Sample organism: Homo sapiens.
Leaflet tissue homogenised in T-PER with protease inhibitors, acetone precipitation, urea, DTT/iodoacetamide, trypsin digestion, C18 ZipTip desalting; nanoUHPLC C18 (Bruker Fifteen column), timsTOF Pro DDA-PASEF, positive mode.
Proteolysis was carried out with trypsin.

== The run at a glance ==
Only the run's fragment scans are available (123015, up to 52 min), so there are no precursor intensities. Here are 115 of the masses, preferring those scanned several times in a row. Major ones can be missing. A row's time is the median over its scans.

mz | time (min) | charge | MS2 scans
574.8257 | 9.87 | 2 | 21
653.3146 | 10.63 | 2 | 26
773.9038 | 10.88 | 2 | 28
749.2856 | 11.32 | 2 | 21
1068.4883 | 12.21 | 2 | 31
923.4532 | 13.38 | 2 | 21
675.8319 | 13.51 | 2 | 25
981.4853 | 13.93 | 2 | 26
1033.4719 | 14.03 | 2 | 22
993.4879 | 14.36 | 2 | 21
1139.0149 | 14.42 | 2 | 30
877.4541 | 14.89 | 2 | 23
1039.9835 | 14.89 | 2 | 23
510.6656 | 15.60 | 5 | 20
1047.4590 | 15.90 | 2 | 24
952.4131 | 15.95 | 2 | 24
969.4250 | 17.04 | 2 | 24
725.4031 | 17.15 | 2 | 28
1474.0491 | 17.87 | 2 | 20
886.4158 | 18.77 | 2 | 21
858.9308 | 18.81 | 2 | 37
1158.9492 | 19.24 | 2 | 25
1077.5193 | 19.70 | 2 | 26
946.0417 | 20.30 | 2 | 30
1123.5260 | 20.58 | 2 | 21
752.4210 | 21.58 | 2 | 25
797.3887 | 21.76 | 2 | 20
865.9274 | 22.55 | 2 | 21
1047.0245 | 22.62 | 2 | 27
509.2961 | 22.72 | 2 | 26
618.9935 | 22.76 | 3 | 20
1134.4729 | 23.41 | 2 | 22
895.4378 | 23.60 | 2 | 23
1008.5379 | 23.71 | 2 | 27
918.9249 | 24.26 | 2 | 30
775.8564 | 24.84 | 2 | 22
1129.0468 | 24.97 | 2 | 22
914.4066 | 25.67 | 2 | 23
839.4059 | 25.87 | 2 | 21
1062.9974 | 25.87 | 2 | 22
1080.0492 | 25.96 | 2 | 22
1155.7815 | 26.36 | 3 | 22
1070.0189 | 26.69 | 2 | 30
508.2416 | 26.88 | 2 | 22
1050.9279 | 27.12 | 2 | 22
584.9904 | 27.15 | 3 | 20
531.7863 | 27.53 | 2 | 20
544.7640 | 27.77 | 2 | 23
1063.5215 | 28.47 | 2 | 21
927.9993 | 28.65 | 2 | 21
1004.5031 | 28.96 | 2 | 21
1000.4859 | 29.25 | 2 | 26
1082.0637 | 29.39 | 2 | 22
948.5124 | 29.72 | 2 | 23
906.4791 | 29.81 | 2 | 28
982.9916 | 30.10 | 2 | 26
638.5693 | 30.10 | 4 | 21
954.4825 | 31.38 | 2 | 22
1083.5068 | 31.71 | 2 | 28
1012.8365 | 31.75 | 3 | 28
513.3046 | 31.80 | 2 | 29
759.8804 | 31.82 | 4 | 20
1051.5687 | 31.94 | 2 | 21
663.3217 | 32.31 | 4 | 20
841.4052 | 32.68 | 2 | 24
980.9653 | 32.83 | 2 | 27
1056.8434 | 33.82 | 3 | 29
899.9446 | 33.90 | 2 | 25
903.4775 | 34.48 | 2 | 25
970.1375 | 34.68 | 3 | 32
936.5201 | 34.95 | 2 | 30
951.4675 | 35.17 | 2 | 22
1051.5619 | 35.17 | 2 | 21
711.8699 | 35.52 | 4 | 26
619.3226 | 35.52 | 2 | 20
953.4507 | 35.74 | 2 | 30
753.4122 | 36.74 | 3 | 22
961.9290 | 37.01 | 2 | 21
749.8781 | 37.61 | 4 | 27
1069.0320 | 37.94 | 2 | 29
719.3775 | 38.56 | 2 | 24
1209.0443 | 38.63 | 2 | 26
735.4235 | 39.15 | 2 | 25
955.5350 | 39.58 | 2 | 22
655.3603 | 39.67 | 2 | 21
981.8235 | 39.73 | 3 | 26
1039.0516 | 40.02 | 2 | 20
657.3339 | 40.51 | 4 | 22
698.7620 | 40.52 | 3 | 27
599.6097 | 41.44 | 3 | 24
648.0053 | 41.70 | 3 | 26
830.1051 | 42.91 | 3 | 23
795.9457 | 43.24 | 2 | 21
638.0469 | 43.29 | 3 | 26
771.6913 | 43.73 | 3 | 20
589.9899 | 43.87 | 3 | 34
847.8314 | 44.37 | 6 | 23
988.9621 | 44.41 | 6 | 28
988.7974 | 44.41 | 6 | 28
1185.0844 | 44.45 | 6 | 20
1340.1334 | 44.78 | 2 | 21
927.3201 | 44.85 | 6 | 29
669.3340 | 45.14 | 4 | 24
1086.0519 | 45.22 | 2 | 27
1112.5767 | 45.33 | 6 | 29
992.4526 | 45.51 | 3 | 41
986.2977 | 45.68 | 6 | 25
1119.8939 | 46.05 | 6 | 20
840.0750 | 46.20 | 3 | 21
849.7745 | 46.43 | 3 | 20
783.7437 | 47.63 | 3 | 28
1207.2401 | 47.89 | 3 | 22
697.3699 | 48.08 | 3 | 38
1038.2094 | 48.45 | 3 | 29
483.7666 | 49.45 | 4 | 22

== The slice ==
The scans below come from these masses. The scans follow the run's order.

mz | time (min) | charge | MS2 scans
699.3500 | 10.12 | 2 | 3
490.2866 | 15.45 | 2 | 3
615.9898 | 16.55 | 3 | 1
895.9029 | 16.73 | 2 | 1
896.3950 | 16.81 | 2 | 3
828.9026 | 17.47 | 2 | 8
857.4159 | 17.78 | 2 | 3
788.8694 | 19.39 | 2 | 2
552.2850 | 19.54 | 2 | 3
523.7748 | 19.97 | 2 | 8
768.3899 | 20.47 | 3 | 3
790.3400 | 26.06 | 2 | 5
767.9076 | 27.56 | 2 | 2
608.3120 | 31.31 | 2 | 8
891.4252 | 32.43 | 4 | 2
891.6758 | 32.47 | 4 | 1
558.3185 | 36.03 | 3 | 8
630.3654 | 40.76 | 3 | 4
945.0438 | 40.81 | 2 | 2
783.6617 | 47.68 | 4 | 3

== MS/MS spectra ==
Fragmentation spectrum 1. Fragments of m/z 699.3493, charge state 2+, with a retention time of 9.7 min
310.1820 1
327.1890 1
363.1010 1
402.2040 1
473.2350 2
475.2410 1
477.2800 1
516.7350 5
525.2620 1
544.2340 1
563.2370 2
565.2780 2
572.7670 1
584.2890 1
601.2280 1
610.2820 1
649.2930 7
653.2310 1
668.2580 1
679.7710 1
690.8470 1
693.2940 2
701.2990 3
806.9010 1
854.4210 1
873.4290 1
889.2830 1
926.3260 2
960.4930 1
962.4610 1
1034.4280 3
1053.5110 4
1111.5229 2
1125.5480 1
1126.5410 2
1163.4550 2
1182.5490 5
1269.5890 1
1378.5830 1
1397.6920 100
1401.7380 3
Best match: unidentified

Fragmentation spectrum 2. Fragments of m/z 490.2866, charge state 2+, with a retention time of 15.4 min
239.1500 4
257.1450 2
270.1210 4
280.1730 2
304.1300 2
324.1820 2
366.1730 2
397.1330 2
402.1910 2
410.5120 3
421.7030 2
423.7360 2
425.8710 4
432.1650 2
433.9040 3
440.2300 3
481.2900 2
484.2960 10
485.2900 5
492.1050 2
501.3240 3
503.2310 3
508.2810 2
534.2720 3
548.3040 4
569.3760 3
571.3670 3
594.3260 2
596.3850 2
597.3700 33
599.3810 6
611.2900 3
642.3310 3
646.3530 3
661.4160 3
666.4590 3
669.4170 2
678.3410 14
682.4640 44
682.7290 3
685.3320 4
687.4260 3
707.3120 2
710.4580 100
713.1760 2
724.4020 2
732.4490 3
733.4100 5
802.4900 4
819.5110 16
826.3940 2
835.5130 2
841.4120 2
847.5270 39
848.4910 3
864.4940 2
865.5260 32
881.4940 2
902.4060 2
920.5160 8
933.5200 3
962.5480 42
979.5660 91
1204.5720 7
Best match: VRVELLHN (confidence 95%)
Marked peaks: 270.1210 = y2 | 724.4020 = y6 | 484.2960 = b4 | 597.3700 = b5 | 710.4580 = b6 | 847.5270 = b7 | 366.1730 = y3-NH3 | 239.1500 = b2-NH3 | 569.3760 = a5 | 682.4640 = a6 | 481.2900 = precursor-H2O²⁺

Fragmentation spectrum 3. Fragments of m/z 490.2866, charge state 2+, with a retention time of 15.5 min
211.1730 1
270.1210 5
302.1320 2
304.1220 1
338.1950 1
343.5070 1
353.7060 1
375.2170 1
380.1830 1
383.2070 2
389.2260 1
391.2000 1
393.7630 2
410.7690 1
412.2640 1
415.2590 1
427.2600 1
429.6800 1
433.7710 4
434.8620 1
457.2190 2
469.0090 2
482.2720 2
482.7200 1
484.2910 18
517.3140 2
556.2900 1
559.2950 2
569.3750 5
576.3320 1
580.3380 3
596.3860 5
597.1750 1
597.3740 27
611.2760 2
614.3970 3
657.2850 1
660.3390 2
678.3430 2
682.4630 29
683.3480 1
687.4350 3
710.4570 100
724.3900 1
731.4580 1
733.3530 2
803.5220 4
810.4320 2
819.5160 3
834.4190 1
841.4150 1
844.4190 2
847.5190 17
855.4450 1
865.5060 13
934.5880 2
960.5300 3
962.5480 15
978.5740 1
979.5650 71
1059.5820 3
The same precursor as scan 2 and at about the same time. Recurring here: that scan's b4, b5, b6, b7 and y2.
Best match: VRVELLHN (confidence 98%)
Marked peaks: 270.1210 = y2 | 383.2070 = y3 | 484.2910 = b4 | 597.3740 = b5 | 710.4570 = b6 | 847.5190 = b7 | 415.2590 = b7-H2O²⁺ | 682.4630 = a6

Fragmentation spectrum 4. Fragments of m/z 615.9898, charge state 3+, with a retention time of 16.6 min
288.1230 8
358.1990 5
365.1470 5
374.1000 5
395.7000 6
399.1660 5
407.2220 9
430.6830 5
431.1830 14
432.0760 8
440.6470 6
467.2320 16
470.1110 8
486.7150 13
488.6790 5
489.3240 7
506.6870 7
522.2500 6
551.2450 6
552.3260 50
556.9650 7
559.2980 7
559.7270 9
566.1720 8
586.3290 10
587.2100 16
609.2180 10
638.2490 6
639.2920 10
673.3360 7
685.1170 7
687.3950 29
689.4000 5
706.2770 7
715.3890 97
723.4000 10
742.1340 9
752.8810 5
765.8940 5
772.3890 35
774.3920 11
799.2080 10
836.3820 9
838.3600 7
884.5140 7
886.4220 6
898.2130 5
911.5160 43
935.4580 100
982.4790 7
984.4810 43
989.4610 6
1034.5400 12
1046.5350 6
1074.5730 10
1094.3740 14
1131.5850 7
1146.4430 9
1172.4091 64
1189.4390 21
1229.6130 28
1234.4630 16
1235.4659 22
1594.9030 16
Best match: RPALNYPVYGETT[Dehydrated]QVR (confidence 20%) or RPALNYPVYGET[Dehydrated]TQVR (confidence 15%)
The site of the modification is ambiguous.
Marked peaks (top candidate): 586.3290 = y5 | 772.3890 = y7 | 935.4580 = y8 | 1034.5400 = y9 | 552.3260 = b5 | 715.3890 = b6 | 358.1990 = b6²⁺ | 911.5160 = b8 | 1074.5730 = b9 | 1131.5850 = b10 | 752.8810 = y13-NH3²⁺ | 687.3950 = a6

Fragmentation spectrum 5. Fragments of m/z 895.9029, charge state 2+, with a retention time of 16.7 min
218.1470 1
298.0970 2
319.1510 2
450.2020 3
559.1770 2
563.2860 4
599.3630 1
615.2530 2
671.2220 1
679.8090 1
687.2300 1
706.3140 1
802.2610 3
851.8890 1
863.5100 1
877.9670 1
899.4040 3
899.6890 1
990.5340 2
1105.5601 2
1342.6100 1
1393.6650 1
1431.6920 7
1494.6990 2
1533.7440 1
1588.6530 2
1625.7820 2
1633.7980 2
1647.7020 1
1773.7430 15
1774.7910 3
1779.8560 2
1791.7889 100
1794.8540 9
Best match: C[Carbamidomethyl]HTC[Carbamidomethyl]QNGGTVILMDGK (confidence 90%)
Marked peaks: 450.2020 = y4 | 563.2860 = y5 | 990.5340 = y10 | 298.0970 = b2 | 559.1770 = b4 | 687.2300 = b5

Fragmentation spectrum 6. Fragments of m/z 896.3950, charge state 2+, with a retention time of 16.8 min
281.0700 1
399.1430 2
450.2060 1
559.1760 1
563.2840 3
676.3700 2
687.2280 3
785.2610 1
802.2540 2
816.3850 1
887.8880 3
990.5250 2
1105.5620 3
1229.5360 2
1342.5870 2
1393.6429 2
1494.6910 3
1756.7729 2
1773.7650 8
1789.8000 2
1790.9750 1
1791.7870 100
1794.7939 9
Compared with scan 5, this peptide measures about 0.98 Da heavier. Shared peaks include scan 5's b4, b5, y4, y5 and y10.
Best match: C[Carbamidomethyl]HTC[Carbamidomethyl]QN[Deamidated]GGTVILMDGK (confidence 99%)
Marked peaks: 450.2060 = y4 | 563.2840 = y5 | 676.3700 = y6 | 990.5250 = y10 | 1105.5620 = y11 | 1393.6429 = y13 | 1494.6910 = y14 | 816.3850 = y15²⁺ | 399.1430 = b3 | 559.1760 = b4 | 687.2280 = b5 | 802.2540 = b6 | 1342.5870 = b12 | 887.8880 = precursor-NH3²⁺ | 1791.7870 = precursor

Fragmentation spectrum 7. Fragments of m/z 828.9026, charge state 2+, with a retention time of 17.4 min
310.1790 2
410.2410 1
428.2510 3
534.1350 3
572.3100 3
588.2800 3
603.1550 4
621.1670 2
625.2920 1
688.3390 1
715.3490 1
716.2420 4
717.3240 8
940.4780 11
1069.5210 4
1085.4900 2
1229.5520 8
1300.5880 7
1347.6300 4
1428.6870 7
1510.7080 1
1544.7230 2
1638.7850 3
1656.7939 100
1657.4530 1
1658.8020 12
Best match: LDKAC[Carbamidomethyl]EPGVDYVYK (confidence 99%)
Marked peaks: 310.1790 = y2 | 572.3100 = y4 | 940.4780 = y8 | 1069.5210 = y9 | 1229.5520 = y10 | 1300.5880 = y11 | 1428.6870 = y12 | 428.2510 = b4 | 588.2800 = b5 | 717.3240 = b6 | 1085.4900 = b10 | 1347.6300 = b12 | 1510.7080 = b13 | 410.2410 = b4-H2O | 1656.7939 = precursor

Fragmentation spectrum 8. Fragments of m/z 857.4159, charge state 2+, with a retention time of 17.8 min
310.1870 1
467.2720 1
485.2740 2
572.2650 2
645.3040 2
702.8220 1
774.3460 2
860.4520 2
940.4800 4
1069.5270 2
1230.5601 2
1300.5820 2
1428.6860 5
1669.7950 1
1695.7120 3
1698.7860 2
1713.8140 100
Best match: [Carbamidomethyl]-LDKAC[Carbamidomethyl]EPGVDYVYK (confidence 25%) or LD[Carbamidomethyl]KAC[Carbamidomethyl]EPGVDYVYK (confidence 10%)
The site of the modification is ambiguous.
Marked peaks (top candidate): 940.4800 = y8 | 1069.5270 = y9 | 1300.5820 = y11 | 1428.6860 = y12 | 485.2740 = b4 | 645.3040 = b5 | 774.3460 = b6 | 702.8220 = b12²⁺ | 1713.8140 = precursor

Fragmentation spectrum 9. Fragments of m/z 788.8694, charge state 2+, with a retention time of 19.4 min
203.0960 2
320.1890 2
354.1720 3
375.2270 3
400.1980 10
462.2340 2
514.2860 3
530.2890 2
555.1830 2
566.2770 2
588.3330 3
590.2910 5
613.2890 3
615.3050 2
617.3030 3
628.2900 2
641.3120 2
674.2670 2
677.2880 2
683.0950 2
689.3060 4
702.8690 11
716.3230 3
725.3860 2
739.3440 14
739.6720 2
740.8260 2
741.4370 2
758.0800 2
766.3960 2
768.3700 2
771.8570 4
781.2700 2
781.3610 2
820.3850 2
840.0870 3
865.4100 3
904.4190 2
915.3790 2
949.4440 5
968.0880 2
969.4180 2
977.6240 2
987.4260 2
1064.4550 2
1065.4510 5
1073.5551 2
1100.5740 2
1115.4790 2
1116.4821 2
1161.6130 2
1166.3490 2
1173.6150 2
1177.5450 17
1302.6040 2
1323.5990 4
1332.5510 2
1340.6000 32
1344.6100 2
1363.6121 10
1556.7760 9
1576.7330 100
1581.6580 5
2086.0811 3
Best match: VHYLDETEQWEK (confidence 99%)
Marked peaks: 462.2340 = y3 | 590.2910 = y4 | 820.3850 = y6 | 949.4440 = y7 | 1064.4550 = y8 | 1177.5450 = y9 | 1340.6000 = y10 | 739.3440 = y11²⁺ | 400.1980 = b3 | 987.4260 = b8 | 1115.4790 = b9 | 1323.5990 = y10-NH3 | 969.4180 = b8-H2O | 1576.7330 = precursor | 1116.4821 = b9 isotope

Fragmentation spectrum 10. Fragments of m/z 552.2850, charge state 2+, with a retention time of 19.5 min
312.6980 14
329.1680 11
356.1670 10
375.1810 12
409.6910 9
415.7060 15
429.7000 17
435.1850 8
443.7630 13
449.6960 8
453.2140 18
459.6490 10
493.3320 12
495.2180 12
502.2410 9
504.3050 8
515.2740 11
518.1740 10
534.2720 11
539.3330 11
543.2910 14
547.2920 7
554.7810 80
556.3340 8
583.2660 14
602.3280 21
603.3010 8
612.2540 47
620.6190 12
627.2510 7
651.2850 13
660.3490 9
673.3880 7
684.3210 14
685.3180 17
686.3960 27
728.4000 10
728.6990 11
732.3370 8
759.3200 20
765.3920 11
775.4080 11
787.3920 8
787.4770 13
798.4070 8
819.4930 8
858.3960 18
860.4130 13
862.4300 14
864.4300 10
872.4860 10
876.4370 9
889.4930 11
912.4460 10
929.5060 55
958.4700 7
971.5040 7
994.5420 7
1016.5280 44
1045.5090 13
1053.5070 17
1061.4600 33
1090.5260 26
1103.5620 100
Best match: SSGWH[Carbamidomethyl]FVVK (confidence 90%)
Marked peaks: 686.3960 = y5 | 872.4860 = y6 | 929.5060 = y7 | 1016.5280 = y8 | 612.2540 = b5 | 759.3200 = b6 | 858.3960 = b7 | 429.7000 = b7²⁺ | 1103.5620 = precursor

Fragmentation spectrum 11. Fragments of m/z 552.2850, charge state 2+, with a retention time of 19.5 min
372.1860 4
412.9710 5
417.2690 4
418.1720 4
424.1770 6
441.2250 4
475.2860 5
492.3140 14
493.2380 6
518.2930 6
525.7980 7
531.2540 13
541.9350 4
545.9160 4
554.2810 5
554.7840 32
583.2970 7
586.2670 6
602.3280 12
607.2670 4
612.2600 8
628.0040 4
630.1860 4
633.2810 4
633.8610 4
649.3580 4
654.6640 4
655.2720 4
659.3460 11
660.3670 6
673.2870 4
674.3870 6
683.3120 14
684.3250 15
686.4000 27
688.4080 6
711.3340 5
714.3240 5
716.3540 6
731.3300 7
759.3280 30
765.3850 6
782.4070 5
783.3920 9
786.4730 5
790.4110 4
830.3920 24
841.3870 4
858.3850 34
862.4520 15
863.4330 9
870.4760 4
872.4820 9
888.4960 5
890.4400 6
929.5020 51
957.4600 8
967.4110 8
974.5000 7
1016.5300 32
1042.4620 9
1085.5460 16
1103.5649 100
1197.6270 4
Same precursor as scan 10 and at about the same time. Recurring here: that scan's b5, b6, b7, y5, y6, y7 and y8.
Best match: SSGWH[Carbamidomethyl]FVVK (confidence 90%)
Marked peaks: 492.3140 = y4 | 686.4000 = y5 | 872.4820 = y6 | 929.5020 = y7 | 1016.5300 = y8 | 418.1720 = b4 | 612.2600 = b5 | 759.3280 = b6 | 858.3850 = b7 | 957.4600 = b8 | 475.2860 = y4-NH3 | 731.3300 = a6 | 830.3920 = a7 | 1103.5649 = precursor | 441.2250 = int. H[Carbamidomethyl]FV

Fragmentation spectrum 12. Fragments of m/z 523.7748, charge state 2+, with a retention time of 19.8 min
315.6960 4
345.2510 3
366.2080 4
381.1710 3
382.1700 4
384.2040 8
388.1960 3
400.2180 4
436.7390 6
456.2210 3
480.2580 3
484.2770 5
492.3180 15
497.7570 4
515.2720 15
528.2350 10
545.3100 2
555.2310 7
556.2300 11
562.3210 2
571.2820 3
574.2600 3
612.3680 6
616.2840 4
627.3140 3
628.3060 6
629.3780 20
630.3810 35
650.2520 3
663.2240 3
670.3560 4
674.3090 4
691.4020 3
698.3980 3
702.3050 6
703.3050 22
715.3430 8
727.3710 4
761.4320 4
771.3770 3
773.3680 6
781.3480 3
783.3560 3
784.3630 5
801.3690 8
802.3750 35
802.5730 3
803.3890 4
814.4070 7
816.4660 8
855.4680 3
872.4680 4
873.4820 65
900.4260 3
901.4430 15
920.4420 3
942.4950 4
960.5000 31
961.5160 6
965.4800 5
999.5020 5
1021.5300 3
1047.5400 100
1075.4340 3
Against scan 10, this peptide measures about 57.02 Da lighter. Shifted by that mass: that scan's b5 to 555.2310, b6 to 702.3050, b7 to 801.3690, y5 to 629.3780, y7 to 872.4680.
Best match: SSGWHFVVK (confidence 90%)
Marked peaks: 345.2510 = y3 | 492.3180 = y4 | 629.3780 = y5 | 872.4680 = y7 | 436.7390 = y7²⁺ | 480.2580 = y8²⁺ | 555.2310 = b5 | 702.3050 = b6 | 801.3690 = b7 | 900.4260 = b8 | 942.4950 = y8-NH3 | 783.3560 = b7-H2O | 674.3090 = a6 | 773.3680 = a7

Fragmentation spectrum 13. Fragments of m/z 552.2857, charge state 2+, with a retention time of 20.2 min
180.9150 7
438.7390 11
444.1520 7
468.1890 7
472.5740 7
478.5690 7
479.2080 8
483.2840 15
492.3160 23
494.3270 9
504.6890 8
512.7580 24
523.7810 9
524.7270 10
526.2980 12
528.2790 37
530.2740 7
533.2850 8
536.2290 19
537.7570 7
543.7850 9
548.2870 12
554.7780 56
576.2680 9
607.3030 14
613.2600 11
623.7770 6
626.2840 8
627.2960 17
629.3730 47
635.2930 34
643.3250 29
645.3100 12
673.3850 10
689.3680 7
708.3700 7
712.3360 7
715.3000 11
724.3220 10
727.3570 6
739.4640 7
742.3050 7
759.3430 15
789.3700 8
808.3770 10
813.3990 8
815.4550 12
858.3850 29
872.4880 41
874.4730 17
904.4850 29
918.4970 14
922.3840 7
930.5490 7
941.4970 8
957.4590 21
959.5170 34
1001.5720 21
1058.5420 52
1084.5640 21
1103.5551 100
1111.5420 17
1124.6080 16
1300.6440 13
The same precursor as scan 11. A modification may sit on another residue here, which would move the fragments between the two sites. Shared peaks include scan 11's b7, b8 and y4.
Best match: [Carbamidomethyl]-SSGWHFVVK (confidence 55%)
Marked peaks: 492.3160 = y4 | 629.3730 = y5 | 815.4550 = y6 | 872.4880 = y7 | 959.5170 = y8 | 858.3850 = b7 | 957.4590 = b8 | 941.4970 = y8-H2O | 1103.5551 = precursor

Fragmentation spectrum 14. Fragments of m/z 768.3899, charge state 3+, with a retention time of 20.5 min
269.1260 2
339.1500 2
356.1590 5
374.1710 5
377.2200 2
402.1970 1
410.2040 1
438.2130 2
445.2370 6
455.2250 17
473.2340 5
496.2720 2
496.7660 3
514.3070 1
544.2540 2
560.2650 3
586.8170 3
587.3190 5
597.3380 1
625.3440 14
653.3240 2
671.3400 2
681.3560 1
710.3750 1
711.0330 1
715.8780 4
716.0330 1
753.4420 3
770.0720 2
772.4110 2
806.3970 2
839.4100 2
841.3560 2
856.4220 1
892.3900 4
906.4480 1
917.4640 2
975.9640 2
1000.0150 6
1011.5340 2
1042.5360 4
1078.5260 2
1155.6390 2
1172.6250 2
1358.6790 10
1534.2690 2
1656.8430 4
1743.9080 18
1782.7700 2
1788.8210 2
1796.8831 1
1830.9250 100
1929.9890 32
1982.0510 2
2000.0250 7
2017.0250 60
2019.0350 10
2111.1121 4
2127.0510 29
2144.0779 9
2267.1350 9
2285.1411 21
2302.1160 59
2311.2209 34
Best match: ASQSVSSNLAWYQQKPGQAPR (confidence 90%)
Marked peaks: 625.3440 = y6 | 753.4420 = y7 | 377.2200 = y7²⁺ | 1172.6250 = y10 | 586.8170 = y10²⁺ | 1358.6790 = y11 | 1656.8430 = y14 | 1743.9080 = y15 | 1830.9250 = y16 | 1929.9890 = y17 | 2017.0250 = y18 | 374.1710 = b4 | 473.2340 = b5 | 560.2650 = b6 | 496.7660 = y9-NH3²⁺ | 671.3400 = y11-NH3²⁺ | 2000.0250 = y18-NH3 | 1000.0150 = y18-H2O²⁺ | 2127.0510 = y19-H2O | 269.1260 = b3-H2O | 356.1590 = b4-H2O | 455.2250 = b5-H2O | 856.4220 = b9-H2O | 445.2370 = a5 | 402.1970 = int. SQSV

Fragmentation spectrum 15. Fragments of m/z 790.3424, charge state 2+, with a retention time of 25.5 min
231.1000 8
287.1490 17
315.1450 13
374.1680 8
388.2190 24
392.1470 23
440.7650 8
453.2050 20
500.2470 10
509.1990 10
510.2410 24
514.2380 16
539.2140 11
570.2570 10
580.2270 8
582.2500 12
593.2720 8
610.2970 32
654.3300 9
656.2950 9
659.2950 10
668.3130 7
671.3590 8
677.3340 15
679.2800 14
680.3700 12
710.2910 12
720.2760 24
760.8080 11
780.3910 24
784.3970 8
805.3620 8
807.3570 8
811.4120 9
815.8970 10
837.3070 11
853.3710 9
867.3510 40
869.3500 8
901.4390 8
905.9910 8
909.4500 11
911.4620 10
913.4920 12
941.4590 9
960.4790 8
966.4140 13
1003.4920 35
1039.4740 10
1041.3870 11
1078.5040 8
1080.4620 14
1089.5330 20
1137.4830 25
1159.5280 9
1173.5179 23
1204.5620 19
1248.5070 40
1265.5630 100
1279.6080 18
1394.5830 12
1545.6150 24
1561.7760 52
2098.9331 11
Best match: unknown

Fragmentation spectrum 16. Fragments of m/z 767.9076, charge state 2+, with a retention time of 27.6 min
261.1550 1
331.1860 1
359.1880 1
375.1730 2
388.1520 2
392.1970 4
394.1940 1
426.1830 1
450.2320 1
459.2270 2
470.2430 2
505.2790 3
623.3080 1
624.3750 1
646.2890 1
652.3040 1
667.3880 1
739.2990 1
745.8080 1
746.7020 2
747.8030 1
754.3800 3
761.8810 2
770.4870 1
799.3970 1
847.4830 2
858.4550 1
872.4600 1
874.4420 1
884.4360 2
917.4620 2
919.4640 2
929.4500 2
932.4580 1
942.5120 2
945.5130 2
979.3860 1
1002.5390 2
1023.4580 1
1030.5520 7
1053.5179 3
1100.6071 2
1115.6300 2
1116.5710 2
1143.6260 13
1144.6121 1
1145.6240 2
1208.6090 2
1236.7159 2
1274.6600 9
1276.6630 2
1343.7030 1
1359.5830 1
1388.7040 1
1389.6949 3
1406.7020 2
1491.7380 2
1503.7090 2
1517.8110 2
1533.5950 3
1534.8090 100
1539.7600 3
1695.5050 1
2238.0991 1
Best match: [Carbamidomethyl]-IRYYTYLIMNK (confidence 50%)
Marked peaks: 261.1550 = y2 | 392.1970 = y3 | 505.2790 = y4 | 1208.6090 = y9 | 754.3800 = b5 | 917.4620 = b6 | 459.2270 = b6²⁺ | 1030.5520 = b7 | 1143.6260 = b8 | 1274.6600 = b9 | 1388.7040 = b10 | 375.1730 = y3-NH3 | 450.2320 = b6-H2O²⁺ | 1002.5390 = a7 | 1115.6300 = a8 | 1534.8090 = precursor

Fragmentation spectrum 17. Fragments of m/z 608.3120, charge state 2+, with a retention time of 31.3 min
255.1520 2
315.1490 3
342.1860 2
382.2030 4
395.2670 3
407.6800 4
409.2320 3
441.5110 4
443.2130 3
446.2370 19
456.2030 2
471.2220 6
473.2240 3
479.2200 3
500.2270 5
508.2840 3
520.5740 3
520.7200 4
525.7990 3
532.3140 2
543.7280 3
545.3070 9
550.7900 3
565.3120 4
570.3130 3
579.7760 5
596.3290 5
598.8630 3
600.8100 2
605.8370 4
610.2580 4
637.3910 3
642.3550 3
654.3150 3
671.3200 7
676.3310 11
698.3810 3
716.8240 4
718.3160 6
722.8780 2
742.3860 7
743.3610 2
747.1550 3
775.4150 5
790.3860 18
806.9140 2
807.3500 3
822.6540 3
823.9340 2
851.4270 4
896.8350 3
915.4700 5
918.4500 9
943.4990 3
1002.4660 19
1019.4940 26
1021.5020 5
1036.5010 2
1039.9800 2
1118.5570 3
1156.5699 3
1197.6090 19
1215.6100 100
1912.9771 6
Best match: PVTQNMVPSSR (confidence 99%)
Marked peaks: 446.2370 = y4 | 545.3070 = y5 | 790.3860 = y7 | 918.4500 = y8 | 1019.4940 = y9 | 1118.5570 = y10 | 671.3200 = b6 | 1002.4660 = y9-NH3 | 550.7900 = y10-H2O²⁺

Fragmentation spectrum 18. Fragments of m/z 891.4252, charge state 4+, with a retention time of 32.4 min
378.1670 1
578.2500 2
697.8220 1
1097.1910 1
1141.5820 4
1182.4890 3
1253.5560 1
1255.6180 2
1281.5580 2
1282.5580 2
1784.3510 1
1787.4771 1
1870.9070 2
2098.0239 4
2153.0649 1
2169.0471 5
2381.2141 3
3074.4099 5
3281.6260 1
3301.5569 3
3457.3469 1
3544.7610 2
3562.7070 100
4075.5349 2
Best match: VYDLHGSC[Carbamidomethyl]SYVLAQVC[Carbamidomethyl]HPKPGDEDFSIVLEK (confidence 60%)
Marked peaks: 1870.9070 = y16 | 2098.0239 = y18 | 2169.0471 = y19 | 1141.5820 = y20²⁺ | 2381.2141 = y21 | 378.1670 = b3 | 1182.4890 = b10 | 1281.5580 = b11 | 697.8220 = b12²⁺ | 1253.5560 = a11 | 3562.7070 = precursor | 1282.5580 = b11 isotope

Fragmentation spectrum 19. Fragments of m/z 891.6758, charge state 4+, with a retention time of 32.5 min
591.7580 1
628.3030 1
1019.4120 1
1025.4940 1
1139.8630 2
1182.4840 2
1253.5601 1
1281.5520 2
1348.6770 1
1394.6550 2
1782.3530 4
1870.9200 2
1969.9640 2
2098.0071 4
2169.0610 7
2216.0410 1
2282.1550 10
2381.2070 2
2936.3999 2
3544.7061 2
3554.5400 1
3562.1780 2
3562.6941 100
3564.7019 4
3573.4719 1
Best match: VYDLHGSC[Carbamidomethyl]SYVLAQVC[Carbamidomethyl]HPKPGDEDFSIVLEK selected as M+1 (confidence 65%) or VYDLHGSC[Carbamidomethyl]SYVLAQ[Deamidated]VC[Carbamidomethyl]HPKPGDEDFSIVLEK (confidence 25%)
Deamidation and a 13C precursor both add about 1 Da.
Marked peaks (top candidate): 1348.6770 = y12 | 1870.9200 = y16 | 1969.9640 = y17 | 2098.0071 = y18 | 2169.0610 = y19 | 2282.1550 = y20 | 2381.2070 = y21 | 628.3030 = b5 | 1019.4120 = b9 | 1182.4840 = b10 | 591.7580 = b10²⁺ | 1281.5520 = b11 | 1394.6550 = b12 | 1253.5601 = a11 | 3562.6941 = precursor

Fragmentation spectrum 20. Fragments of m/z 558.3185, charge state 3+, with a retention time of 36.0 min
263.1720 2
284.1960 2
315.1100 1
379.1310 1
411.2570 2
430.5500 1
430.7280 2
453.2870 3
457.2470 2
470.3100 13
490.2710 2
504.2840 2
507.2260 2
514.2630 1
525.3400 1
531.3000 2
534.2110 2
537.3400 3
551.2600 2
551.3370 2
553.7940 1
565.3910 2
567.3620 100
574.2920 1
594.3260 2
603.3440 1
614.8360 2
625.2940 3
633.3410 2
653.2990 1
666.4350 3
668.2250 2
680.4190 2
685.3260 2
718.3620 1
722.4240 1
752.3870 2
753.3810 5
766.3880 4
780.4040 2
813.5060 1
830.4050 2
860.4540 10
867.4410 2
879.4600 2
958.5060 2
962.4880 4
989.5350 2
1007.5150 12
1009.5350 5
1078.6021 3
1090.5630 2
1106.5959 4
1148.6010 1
Best match: LQLKDFDFVPPVVR (confidence 85%)
Marked peaks: 470.3100 = y4 | 567.3620 = y5 | 666.4350 = y6 | 813.5060 = y7 | 860.4540 = b7 | 430.7280 = b7²⁺ | 1007.5150 = b8 | 1106.5959 = b9 | 553.7940 = b9²⁺ | 453.2870 = y4-NH3 | 1078.6021 = a9 | 504.2840 = int. LKDF

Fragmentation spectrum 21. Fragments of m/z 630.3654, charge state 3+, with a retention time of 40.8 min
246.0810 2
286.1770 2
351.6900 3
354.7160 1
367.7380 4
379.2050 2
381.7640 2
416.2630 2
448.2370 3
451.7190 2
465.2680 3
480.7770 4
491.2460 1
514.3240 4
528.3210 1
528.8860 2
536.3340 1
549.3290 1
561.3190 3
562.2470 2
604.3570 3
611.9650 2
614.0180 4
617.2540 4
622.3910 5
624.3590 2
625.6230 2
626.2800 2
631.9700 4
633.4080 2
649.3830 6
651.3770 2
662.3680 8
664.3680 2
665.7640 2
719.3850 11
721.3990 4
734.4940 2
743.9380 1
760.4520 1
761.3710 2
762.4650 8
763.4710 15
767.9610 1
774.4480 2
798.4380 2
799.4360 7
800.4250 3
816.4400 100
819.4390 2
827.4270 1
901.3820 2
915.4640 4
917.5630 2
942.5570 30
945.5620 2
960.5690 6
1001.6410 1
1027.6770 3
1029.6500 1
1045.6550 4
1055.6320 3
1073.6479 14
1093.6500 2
Best match: LWLHVLPTLPGTLC[Carbamidomethyl]LR (confidence 99%)
Marked peaks: 448.2370 = y3 | 561.3190 = y4 | 662.3680 = y5 | 719.3850 = y6 | 816.4400 = y7 | 465.2680 = y8²⁺ | 649.3830 = b5 | 762.4650 = b6 | 960.5690 = b8 | 1073.6479 = b9 | 351.6900 = y6-NH3²⁺ | 798.4380 = y7-H2O | 942.5570 = b8-H2O | 1055.6320 = b9-H2O | 528.3210 = b9-H2O²⁺ | 1045.6550 = a9 | 624.3590 = precursor-H2O³⁺

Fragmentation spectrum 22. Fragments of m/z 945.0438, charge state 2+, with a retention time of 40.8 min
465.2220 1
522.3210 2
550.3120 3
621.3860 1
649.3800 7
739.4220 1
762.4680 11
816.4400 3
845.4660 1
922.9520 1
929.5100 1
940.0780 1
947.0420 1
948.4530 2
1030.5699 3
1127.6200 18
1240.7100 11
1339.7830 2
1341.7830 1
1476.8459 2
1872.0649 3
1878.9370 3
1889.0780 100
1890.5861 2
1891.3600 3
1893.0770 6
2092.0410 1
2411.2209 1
Same neutral mass as scan 21, at another charge and at about the same time. Shared peaks include that scan's b5, b6 and y7.
Best match: LWLHVLPTLPGTLC[Carbamidomethyl]LR (confidence 90%)
Marked peaks: 816.4400 = y7 | 929.5100 = y8 | 1030.5699 = y9 | 1127.6200 = y10 | 1240.7100 = y11 | 1339.7830 = y12 | 1476.8459 = y13 | 550.3120 = b4 | 649.3800 = b5 | 762.4680 = b6 | 522.3210 = a4 | 621.3860 = a5 | 1889.0780 = precursor

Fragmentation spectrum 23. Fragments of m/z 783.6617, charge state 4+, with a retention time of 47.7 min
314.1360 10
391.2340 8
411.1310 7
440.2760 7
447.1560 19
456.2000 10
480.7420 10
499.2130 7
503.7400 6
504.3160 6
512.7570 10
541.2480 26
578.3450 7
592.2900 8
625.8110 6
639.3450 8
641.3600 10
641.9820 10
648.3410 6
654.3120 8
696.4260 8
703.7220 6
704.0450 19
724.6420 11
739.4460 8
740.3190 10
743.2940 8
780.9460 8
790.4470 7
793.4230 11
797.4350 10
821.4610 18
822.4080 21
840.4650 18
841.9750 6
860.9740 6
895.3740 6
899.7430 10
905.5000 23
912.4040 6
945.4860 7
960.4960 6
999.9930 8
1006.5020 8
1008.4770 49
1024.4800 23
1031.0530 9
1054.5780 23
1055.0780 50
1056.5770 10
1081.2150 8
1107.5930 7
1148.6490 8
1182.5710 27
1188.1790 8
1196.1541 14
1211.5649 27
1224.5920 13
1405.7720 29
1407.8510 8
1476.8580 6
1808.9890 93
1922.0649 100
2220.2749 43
Best match: SDPM[Oxidation]PQAPALWIETTAYALLHLLLHEGK (confidence 50%) or SDP[Oxidation]MPQAPALWIETTAYALLHLLLHEGK (confidence 10%)
The site of the modification is ambiguous.
Marked peaks (top candidate): 840.4650 = y15²⁺ | 1808.9890 = y16 | 1922.0649 = y17 | 641.3600 = y17³⁺ | 1054.5780 = y18²⁺ | 447.1560 = b4 | 743.2940 = b7 | 1024.4800 = b10 | 578.3450 = y10-NH3²⁺ | 780.9460 = y14-H2O²⁺ | 1055.0780 = y18²⁺ isotope

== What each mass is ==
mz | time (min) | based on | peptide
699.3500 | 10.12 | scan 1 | no label
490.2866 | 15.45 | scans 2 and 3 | VRVELLHN
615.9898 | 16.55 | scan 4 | RPALNYPVYGETT[Dehydrated]QVR (only a guess)
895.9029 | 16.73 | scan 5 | C[Carbamidomethyl]HTC[Carbamidomethyl]QNGGTVILMDGK
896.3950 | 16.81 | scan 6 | C[Carbamidomethyl]HTC[Carbamidomethyl]QN[Deamidated]GGTVILMDGK
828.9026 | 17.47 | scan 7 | LDKAC[Carbamidomethyl]EPGVDYVYK
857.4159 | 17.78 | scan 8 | [Carbamidomethyl]-LDKAC[Carbamidomethyl]EPGVDYVYK (only a guess)
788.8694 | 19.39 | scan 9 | VHYLDETEQWEK
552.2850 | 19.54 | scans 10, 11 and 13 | SSGWH[Carbamidomethyl]FVVK
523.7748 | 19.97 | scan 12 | SSGWHFVVK
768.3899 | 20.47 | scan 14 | ASQSVSSNLAWYQQKPGQAPR
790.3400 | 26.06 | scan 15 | no label
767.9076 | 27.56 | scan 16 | [Carbamidomethyl]-IRYYTYLIMNK (uncertain)
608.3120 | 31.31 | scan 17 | PVTQNMVPSSR
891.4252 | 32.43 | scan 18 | VYDLHGSC[Carbamidomethyl]SYVLAQVC[Carbamidomethyl]HPKPGDEDFSIVLEK (uncertain)
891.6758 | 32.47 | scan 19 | VYDLHGSC[Carbamidomethyl]SYVLAQVC[Carbamidomethyl]HPKPGDEDFSIVLEK selected as M+1 (uncertain)
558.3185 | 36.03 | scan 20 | LQLKDFDFVPPVVR
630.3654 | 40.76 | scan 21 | LWLHVLPTLPGTLC[Carbamidomethyl]LR
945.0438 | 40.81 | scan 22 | LWLHVLPTLPGTLC[Carbamidomethyl]LR
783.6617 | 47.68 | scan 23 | SDPM[Oxidation]PQAPALWIETTAYALLHLLLHEGK (uncertain)